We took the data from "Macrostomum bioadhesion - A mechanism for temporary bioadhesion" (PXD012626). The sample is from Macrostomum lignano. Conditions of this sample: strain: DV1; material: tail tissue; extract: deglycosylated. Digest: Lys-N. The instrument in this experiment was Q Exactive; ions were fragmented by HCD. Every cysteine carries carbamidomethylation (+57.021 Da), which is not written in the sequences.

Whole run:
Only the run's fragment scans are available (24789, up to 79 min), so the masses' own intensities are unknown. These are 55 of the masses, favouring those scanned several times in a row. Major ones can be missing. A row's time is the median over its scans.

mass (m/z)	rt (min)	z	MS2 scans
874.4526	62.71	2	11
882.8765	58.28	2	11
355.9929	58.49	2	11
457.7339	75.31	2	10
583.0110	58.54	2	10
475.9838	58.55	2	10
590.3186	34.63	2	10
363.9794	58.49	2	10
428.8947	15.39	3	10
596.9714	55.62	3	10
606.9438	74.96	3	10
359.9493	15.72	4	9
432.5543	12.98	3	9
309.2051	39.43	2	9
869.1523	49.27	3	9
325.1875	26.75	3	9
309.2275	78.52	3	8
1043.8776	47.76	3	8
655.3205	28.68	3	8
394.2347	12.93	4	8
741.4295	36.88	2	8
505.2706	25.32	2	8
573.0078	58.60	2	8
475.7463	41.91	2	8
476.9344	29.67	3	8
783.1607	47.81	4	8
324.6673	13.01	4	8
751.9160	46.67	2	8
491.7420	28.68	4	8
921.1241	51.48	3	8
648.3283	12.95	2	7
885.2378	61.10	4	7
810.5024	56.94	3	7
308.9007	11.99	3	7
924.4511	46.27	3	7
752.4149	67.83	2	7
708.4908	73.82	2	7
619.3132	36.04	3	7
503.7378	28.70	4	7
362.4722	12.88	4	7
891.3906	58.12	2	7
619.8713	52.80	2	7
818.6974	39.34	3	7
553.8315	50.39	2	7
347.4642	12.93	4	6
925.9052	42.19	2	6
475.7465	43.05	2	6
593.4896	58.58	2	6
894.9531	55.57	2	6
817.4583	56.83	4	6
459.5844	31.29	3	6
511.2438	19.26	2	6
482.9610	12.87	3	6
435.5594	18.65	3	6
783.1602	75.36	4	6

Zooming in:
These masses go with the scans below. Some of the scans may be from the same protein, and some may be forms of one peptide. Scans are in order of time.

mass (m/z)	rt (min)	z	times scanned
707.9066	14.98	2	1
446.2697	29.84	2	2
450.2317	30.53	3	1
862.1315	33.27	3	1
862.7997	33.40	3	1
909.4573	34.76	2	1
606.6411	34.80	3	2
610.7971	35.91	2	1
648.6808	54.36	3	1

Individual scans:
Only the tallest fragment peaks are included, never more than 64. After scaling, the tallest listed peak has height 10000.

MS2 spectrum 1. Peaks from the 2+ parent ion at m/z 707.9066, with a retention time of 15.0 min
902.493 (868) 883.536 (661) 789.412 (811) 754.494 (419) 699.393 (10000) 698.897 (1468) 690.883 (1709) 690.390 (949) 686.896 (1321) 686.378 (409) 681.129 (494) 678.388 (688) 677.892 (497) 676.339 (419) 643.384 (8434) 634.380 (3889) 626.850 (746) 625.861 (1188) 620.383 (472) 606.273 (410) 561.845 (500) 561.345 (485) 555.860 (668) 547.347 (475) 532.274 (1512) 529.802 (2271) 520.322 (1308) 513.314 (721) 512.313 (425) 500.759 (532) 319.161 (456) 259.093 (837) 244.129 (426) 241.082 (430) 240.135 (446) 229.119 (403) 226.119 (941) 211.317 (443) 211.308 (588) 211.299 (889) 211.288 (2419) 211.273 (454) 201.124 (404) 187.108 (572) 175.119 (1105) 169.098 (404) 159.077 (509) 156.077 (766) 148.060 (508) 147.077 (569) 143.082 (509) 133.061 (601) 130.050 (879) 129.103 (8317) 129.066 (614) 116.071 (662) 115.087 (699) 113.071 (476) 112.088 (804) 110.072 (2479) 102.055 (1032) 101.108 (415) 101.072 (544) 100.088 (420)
Peptide: KVERIKERVEE (confidence 99%)
From: Ubiquitin-like protein NEDD8 (BOX15_Mlig023668g4, A0A267FIT7)
Fragment assignments: 699.393 is parent-NH3^2; 634.380 is b10^2; 529.802 is y8^2; 532.274 is y4; 698.897 is parent-H2O^2; 520.322 is b8^2; 625.861 is b10-NH3^2; 102.055 is imm E; 130.050 is y1-H2O; 902.493 is y7; 259.093 is y2-H2O; 789.412 is y6; 112.088 is imm R-NH3; 513.314 is b4; 883.536 is b7; 148.060 is y1; 561.845 is b9-NH3^2 M+1; 561.345 is b9-NH3^2; 754.494 is b6; 101.108 is a1

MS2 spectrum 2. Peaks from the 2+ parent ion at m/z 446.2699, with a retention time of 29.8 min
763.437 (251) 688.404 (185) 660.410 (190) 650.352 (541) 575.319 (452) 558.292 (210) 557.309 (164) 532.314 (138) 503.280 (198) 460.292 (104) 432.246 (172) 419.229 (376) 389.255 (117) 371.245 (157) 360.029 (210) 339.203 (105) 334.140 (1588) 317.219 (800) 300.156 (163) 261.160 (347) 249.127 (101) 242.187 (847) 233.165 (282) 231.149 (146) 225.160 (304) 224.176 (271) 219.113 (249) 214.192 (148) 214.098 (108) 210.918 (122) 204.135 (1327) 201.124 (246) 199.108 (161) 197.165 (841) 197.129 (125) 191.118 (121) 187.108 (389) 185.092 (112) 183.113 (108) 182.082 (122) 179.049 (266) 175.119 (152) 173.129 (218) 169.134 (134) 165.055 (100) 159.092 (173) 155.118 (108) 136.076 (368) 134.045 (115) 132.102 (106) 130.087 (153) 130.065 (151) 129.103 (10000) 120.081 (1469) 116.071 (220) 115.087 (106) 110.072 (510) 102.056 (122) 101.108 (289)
Peptide: KLFADLKG (confidence 99%)
From: Large ribosomal subunit protein P2 (BOX15_Mlig002575g3, A0A267EDL6)
Fragment assignments: 334.140 is internal-FAD; 120.081 is imm F; 204.135 is y2; 242.187 is b2; 317.219 is y3; 650.352 is y6; 575.319 is b5; 187.108 is y2-NH3; 225.160 is b2-NH3; 101.108 is a1; 224.176 is b2-H2O; 763.437 is y7; 558.292 is b5-NH3; 503.280 is y5; 660.410 is a6; 688.404 is b6; 432.246 is y4; 557.309 is b5-H2O; 300.156 is internal-ADL; 371.245 is b3-H2O; 214.192 is a2; 389.255 is b3; 460.292 is b4

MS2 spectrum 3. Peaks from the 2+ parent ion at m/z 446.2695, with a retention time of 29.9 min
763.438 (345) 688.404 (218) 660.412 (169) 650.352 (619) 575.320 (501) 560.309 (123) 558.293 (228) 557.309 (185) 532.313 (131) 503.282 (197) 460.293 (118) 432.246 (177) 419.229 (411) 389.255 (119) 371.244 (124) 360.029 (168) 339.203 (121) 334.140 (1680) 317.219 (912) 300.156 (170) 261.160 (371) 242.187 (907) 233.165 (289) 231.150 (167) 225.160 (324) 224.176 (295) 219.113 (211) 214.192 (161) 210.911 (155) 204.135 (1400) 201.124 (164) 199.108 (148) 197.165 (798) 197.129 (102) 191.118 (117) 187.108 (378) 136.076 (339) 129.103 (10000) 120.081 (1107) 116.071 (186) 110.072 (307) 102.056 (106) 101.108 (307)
The same precursor as scan 2 and at about the same time. Shared peaks include scan 2's b5, b6, y2, y3, y4, y5, y6 and y7.
Peptide: KLFADLKG (confidence 99%)
From: Large ribosomal subunit protein P2 (BOX15_Mlig002575g3, A0A267EDL6)
Fragment assignments: 334.140 is internal-FAD; 204.135 is y2; 120.081 is imm F; 317.219 is y3; 242.187 is b2; 650.352 is y6; 575.320 is b5; 187.108 is y2-NH3; 763.438 is y7; 225.160 is b2-NH3; 101.108 is a1; 224.176 is b2-H2O; 558.293 is b5-NH3; 688.404 is b6; 503.282 is y5; 557.309 is b5-H2O; 432.246 is y4; 300.156 is internal-ADL; 660.412 is a6; 214.192 is a2; 371.244 is b3-H2O; 389.255 is b3; 460.293 is b4

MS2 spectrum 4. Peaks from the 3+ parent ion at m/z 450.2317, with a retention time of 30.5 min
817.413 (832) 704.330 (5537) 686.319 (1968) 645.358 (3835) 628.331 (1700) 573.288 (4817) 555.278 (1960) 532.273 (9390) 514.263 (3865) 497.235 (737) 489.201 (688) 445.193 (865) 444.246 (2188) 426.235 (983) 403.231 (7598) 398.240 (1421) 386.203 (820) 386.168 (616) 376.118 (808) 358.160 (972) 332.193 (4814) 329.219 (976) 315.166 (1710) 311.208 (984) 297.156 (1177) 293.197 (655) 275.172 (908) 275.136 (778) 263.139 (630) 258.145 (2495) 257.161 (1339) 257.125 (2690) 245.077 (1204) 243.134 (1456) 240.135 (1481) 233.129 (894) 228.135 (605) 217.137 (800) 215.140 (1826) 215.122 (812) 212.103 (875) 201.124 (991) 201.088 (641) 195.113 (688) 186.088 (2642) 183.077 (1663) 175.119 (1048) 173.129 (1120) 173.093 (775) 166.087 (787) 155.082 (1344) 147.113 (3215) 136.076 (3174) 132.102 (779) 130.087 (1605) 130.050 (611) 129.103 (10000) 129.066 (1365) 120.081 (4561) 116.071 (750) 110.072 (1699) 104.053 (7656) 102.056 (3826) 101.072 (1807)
Peptide: KSIDEMIEAGQK (confidence 99%)
From: Large ribosomal subunit protein P2 (BOX15_Mlig002575g3, A0A267EDL6)
Fragment assignments: 129.103 is y1-H2O; 532.273 is y5; 104.053 is imm M; 403.231 is y4; 704.330 is b6; 573.288 is b5; 332.193 is y3; 514.263 is y5-H2O; 645.358 is y6; 102.056 is imm E; 147.113 is y1; 257.125 is internal-AGQ; 186.088 is internal-GQ; 258.145 is y2-NH3; 444.246 is b4; 686.319 is b6-H2O; 555.278 is b5-H2O; 215.140 is internal-IE-CO; 101.072 is imm Q; 315.166 is y3-NH3; 628.331 is y6-NH3; 183.077 is internal-EA-H2O; 130.087 is y1-NH3; 243.134 is internal-IE; 129.066 is internal-AG; 257.161 is y2-H2O; 245.077 is internal-DE; 173.129 is internal-SI-CO; 201.124 is internal-SI; 311.208 is b3-H2O; 426.235 is b4-H2O; 329.219 is b3; 358.160 is internal-IDE; 275.172 is y2; 445.193 is internal-SIDE; 817.413 is b7; 386.203 is y4-NH3; 376.118 is internal-DEM; 173.093 is internal-EA-CO; 489.201 is internal-IDEM; 201.088 is internal-EA; 386.168 is internal-EAGQ

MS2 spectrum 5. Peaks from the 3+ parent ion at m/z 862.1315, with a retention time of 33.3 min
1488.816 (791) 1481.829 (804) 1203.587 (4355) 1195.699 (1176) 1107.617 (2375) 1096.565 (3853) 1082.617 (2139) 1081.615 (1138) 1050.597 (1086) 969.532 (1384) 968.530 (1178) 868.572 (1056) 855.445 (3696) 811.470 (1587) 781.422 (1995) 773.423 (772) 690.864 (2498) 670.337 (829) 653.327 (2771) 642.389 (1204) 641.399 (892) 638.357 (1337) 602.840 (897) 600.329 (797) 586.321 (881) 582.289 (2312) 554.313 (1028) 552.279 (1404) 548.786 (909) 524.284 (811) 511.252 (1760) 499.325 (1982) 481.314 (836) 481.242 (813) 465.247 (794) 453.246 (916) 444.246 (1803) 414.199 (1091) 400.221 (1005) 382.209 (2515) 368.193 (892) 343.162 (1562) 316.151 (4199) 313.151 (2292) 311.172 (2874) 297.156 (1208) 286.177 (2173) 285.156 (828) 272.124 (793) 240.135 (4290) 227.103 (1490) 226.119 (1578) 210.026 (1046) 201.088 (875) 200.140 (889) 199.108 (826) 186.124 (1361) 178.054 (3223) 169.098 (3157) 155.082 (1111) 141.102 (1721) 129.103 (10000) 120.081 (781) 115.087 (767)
Peptide: KLASVPSGAPAAGPAAAAPAAAAEAAKPEA (confidence 90%)
From: Large ribosomal subunit protein P2 (BOX15_Mlig002575g3, A0A267EDL6)
Fragment assignments: 240.135 is internal-APA; 316.151 is y3; 1096.565 is y12; 311.172 is internal-APAA; 382.209 is internal-PAAAA; 690.864 is y16^2; 1107.617 is b13; 313.151 is internal-PSGA; 499.325 is b5; 444.246 is y4; 511.252 is internal-PAAAAE; 811.470 is b9; 226.119 is internal-GAP; 343.162 is internal-AAAE; 638.357 is b15^2; 297.156 is internal-GAPA; 1050.597 is b12; 554.313 is b13^2; 400.221 is internal-EAAK; 548.786 is y12^2; 602.840 is b14^2; 586.321 is y6; 201.088 is y2-H2O; 481.314 is b5-H2O; 285.156 is internal-AAAA; 481.242 is internal-PSGAPA; 465.247 is internal-PAAGPA; 272.124 is internal-AAE; 1488.816 is b18

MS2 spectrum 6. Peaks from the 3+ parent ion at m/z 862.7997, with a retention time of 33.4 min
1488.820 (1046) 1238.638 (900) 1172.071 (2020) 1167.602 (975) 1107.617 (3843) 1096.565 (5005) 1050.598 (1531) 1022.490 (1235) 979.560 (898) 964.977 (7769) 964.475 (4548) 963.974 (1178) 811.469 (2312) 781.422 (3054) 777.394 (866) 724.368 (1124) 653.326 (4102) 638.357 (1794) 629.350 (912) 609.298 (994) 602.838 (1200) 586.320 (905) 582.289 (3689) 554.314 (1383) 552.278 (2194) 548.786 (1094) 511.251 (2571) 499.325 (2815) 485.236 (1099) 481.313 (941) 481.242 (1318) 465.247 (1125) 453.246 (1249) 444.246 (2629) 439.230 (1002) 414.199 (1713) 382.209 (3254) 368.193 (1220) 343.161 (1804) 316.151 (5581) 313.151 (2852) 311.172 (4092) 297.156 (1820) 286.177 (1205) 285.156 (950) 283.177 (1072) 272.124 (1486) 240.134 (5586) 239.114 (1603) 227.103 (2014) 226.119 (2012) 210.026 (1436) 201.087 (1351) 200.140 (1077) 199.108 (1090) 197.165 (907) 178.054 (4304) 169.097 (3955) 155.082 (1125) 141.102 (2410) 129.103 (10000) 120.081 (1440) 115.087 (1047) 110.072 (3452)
Peptide: KLASVPSGAPAAGPAAAAPAAAAEAAKPEA as its M+2 isotope (confidence 90%)
From: Large ribosomal subunit protein P2 (BOX15_Mlig002575g3, A0A267EDL6)
Fragment assignments: 240.134 is internal-APA; 316.151 is y3; 1096.565 is y12; 311.172 is internal-APAA; 1107.617 is b13; 382.209 is internal-PAAAA; 313.151 is internal-PSGA; 499.325 is b5; 444.246 is y4; 511.251 is internal-PAAAAE; 811.469 is b9; 226.119 is internal-GAP; 297.156 is internal-GAPA; 343.161 is internal-AAAE; 638.357 is b15^2; 1050.598 is b12; 272.124 is internal-AAE; 554.314 is b13^2; 201.087 is y2-H2O; 481.242 is internal-PSGAPA; 602.838 is b14^2; 465.247 is internal-PAAGPA; 548.786 is y12^2; 1488.820 is b18; 1167.602 is y13; 285.156 is internal-AAAA; 481.313 is b5-H2O; 629.350 is b15-H2O^2; 586.320 is y6; 1238.638 is y14; 979.560 is b11

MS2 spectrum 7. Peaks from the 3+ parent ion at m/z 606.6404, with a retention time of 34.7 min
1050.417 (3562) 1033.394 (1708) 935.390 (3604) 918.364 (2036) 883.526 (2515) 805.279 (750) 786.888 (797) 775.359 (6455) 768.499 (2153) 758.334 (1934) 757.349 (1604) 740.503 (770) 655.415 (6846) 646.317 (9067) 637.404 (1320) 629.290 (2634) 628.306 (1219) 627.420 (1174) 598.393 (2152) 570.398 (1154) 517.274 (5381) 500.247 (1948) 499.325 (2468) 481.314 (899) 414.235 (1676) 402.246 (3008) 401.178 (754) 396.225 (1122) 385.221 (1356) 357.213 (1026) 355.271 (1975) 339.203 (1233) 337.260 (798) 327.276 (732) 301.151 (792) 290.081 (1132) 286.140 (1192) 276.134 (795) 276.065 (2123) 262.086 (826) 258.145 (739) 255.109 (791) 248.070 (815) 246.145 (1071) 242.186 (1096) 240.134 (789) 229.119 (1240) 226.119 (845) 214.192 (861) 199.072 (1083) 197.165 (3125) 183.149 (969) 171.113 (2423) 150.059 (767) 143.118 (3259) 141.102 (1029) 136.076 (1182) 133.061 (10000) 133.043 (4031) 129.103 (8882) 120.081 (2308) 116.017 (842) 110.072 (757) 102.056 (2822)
Peptide: KILGSVGIDCEEDRLN (confidence 99%)
From: Large ribosomal subunit protein P2 (BOX15_Mlig002575g3, A0A267EDL6)
Fragment assignments: 133.061 is y1; 646.317 is y5; 655.415 is b7; 775.359 is y6; 517.274 is y4; 133.043 is imm C(cam); 935.390 is y7; 1050.417 is y8; 143.118 is internal-LG-CO; 402.246 is y3; 102.056 is imm E; 629.290 is y5-NH3; 883.526 is b9; 499.325 is b5; 171.113 is internal-LG; 768.499 is b8; 598.393 is b6; 276.065 is internal-DC; 918.364 is y7-NH3; 355.271 is b3; 500.247 is y4-NH3; 758.334 is y6-NH3; 1033.394 is y8-NH3; 757.349 is y6-H2O; 385.221 is y3-NH3; 637.404 is b7-H2O; 229.119 is y2-NH3; 628.306 is y5-H2O; 286.140 is internal-GID; 627.420 is a7; 570.398 is a6; 290.081 is internal-CE; 242.186 is b2; 246.145 is y2; 357.213 is internal-LGSV; 481.314 is b5-H2O; 214.192 is a2; 262.086 is internal-CE-CO; 248.070 is internal-DC-CO; 337.260 is b3-H2O; 786.888 is b14^2; 301.151 is internal-GSVG; 240.134 is internal-LGS-H2O; 740.503 is a8; 401.178 is internal-EDR; 258.145 is internal-LGS; 327.276 is a3

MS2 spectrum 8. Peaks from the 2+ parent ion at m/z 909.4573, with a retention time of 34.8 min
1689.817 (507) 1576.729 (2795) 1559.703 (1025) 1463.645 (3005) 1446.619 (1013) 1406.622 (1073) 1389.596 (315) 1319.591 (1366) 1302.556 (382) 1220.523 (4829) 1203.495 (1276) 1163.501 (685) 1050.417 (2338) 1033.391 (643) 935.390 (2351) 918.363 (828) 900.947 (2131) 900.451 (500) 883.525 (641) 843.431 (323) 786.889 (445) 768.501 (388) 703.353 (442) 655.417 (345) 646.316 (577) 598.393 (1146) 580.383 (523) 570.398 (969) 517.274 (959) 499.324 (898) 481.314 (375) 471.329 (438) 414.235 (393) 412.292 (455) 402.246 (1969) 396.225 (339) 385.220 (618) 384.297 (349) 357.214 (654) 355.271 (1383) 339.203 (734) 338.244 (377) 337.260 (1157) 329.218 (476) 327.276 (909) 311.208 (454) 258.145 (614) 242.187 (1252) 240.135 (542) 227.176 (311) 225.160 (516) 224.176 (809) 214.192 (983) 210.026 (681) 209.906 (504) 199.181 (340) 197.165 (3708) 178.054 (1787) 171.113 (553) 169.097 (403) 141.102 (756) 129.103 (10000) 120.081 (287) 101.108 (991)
The same neutral mass as scan 7, at another charge and at about the same time. Recurring here: scan 7's b8, b9, b14^2, y3, y4, y5, y7 and y8.
Peptide: KILGSVGIDCEEDRLN (confidence 99%)
From: Large ribosomal subunit protein P2 (BOX15_Mlig002575g3, A0A267EDL6)
Fragment assignments: 1220.523 is y10; 1463.645 is y13; 1576.729 is y14; 935.390 is y7; 1050.417 is y8; 900.947 is parent-NH3^2; 402.246 is y3; 355.271 is b3; 1319.591 is y11; 1203.495 is y10-NH3; 242.187 is b2; 337.260 is b3-H2O; 598.393 is b6; 1406.622 is y12; 1559.703 is y14-NH3; 1446.619 is y13-NH3; 101.108 is a1; 214.192 is a2; 570.398 is a6; 517.274 is y4; 327.276 is a3; 499.324 is b5; 918.363 is y7-NH3; 224.176 is b2-H2O; 1163.501 is y9; 357.214 is internal-LGSV; 1033.391 is y8-NH3; 883.525 is b9; 385.220 is y3-NH3; 258.145 is internal-LGS; 646.316 is y5; 171.113 is internal-LG; 240.135 is internal-LGS-H2O; 580.383 is b6-H2O; 225.160 is b2-NH3; 1689.817 is y15; 900.451 is parent-H2O^2; 412.292 is b4; 786.889 is b14^2; 471.329 is a5; 768.501 is b8; 1302.556 is y11-NH3; 338.244 is b3-NH3; 481.314 is b5-H2O; 384.297 is a4; 655.417 is b7; 199.181 is internal-IL-CO; 843.431 is b15^2; 1389.596 is y12-NH3; 227.176 is internal-IL

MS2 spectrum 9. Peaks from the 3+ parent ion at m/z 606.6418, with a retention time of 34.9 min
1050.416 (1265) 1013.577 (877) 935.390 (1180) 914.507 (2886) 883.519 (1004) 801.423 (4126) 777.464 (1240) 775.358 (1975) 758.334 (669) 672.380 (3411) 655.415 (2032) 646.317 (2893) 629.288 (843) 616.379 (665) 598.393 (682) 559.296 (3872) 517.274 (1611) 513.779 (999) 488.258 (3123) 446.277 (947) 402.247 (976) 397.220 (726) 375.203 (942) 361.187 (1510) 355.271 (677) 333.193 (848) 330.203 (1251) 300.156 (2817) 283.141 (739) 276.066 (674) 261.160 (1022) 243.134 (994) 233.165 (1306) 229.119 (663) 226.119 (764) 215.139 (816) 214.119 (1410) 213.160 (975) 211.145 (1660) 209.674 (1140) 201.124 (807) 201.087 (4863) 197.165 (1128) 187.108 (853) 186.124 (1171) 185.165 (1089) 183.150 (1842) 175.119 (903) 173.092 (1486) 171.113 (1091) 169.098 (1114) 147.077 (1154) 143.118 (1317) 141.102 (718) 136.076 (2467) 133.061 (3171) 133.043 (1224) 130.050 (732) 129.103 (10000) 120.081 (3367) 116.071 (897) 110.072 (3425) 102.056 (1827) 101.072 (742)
The same neutral mass as scan 8, at another charge and at about the same time. Shared peaks include scan 8's b6, b7, b9, y3, y4, y5, y7 and y8.
Peptide: KILGSVGIDCEEDRLN (confidence 99%)
From: Large ribosomal subunit protein P2 (BOX15_Mlig002575g3, A0A267EDL6)
Fragment assignments: 133.061 is y1; 646.317 is y5; 655.415 is b7; 775.358 is y6; 102.056 is imm E; 517.274 is y4; 1050.416 is y8; 133.043 is imm C(cam); 935.390 is y7; 883.519 is b9; 402.247 is y3; 629.288 is y5-NH3; 598.393 is b6; 355.271 is b3; 758.334 is y6-NH3; 229.119 is y2-NH3

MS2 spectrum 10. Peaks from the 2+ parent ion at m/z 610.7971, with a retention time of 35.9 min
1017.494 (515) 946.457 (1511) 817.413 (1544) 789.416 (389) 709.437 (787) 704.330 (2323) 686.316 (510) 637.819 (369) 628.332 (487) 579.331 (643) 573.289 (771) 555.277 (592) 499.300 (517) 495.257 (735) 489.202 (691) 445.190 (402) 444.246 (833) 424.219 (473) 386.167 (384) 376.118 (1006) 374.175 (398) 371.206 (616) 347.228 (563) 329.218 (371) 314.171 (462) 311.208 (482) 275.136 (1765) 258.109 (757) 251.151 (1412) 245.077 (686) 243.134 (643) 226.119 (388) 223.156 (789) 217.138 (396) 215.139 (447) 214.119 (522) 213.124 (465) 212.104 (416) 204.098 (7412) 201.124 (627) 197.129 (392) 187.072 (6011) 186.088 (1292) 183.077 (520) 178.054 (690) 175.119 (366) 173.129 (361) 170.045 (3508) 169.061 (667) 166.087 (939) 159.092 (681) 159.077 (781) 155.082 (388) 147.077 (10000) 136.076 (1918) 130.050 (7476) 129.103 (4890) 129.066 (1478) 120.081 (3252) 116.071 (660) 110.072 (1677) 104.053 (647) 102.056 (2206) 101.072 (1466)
Relative to scan 4, this peptide measures about 128.09 Da lighter. Shared peaks include scan 4's b3, b4, b5, b6 and b7. Moved by the same mass: scan 4's y2 to 147.077 (y1 here), y3 to 204.098 (y2 here), y4 to 275.136 (y3 here).
Peptide: KSIDEMIEAGQ (confidence 99%)
From: Large ribosomal subunit protein P2 (BOX15_Mlig002575g3, A0A267EDL6)
Fragment assignments: 147.077 is y1; 130.050 is y1-NH3; 204.098 is y2; 187.072 is y2-NH3; 704.330 is b6; 102.056 is imm E; 275.136 is y3; 817.413 is b7; 946.457 is b8; 129.066 is y1-H2O; 101.072 is imm Q; 186.088 is y2-H2O; 376.118 is internal-DEM; 444.246 is b4; 573.289 is b5; 258.109 is y3-NH3; 489.202 is internal-IDEM; 245.077 is internal-DE; 104.053 is imm M; 243.134 is internal-IE; 201.124 is internal-SI; 555.277 is b5-H2O; 1017.494 is b9; 686.316 is b6-H2O; 311.208 is b3-H2O; 314.171 is internal-IEA; 215.139 is internal-IE-CO; 374.175 is internal-EMI; 789.416 is a7; 386.167 is y4-H2O; 329.218 is b3; 173.129 is internal-SI-CO

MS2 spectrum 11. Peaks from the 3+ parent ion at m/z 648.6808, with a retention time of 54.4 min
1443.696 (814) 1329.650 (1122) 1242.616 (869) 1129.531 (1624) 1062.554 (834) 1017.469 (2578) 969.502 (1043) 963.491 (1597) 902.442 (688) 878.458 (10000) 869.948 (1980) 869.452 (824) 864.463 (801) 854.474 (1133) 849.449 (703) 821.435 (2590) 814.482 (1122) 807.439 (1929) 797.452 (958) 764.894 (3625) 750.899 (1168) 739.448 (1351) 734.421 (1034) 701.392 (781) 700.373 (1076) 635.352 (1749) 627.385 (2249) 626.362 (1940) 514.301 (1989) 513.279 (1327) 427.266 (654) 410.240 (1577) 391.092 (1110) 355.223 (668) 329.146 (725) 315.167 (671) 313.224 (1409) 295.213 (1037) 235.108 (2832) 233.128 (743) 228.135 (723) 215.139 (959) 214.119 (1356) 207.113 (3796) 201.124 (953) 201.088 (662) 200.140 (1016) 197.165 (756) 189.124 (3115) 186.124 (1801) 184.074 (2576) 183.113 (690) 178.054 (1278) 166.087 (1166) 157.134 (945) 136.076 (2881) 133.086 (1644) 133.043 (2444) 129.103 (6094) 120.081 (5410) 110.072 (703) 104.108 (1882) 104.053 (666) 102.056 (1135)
Peptide: KALNSLCDDLLRELNVA (confidence 99%)
From: Probable enoyl-CoA hydratase, mitochondrial (BOX15_Mlig017437g1, A0A267EPY1)
Fragment assignments: 878.458 is b15^2; 764.894 is b13^2; 189.124 is y2; 821.435 is b14^2; 1017.469 is b9; 133.043 is imm C(cam); 627.385 is b6; 514.301 is b5; 869.948 is b15-NH3^2; 410.240 is b4-NH3; 313.224 is b3; 513.279 is internal-RELN; 102.056 is imm E; 814.482 is y7; 391.092 is internal-CDD; 700.373 is b12^2; 295.213 is b3-H2O; 200.140 is b2; 797.452 is y7-NH3; 869.452 is b15-H2O^2; 701.392 is y6; 183.113 is b2-NH3; 902.442 is b8; 315.167 is internal-LNS; 427.266 is b4

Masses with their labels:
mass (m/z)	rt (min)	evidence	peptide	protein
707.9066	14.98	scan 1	KVERIKERVEE	Ubiquitin-like protein NEDD8 (A0A267FIT7)
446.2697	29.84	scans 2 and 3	KLFADLKG	Large ribosomal subunit protein P2 (A0A267EDL6)
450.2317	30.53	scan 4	KSIDEMIEAGQK	Large ribosomal subunit protein P2 (A0A267EDL6)
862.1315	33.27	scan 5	KLASVPSGAPAAGPAAAAPAAAAEAAKPEA	Large ribosomal subunit protein P2 (A0A267EDL6)
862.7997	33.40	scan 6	KLASVPSGAPAAGPAAAAPAAAAEAAKPEA as its M+2 isotope	Large ribosomal subunit protein P2 (A0A267EDL6)
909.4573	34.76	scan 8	KILGSVGIDCEEDRLN	Large ribosomal subunit protein P2 (A0A267EDL6)
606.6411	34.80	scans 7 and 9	KILGSVGIDCEEDRLN	Large ribosomal subunit protein P2 (A0A267EDL6)
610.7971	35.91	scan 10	KSIDEMIEAGQ	Large ribosomal subunit protein P2 (A0A267EDL6)
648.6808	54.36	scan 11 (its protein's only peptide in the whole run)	KALNSLCDDLLRELNVA	Probable enoyl-CoA hydratase, mitochondrial (A0A267EPY1) (rests on one peptide)

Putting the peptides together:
- Scans 2, 3, 4, 5, 6, 7, 8, 9 and 10: 5 peptides of Large ribosomal subunit protein P2 (BOX15_Mlig002575g3, A0A267EDL6). These scans cover residues 24-89 of its 111 residues.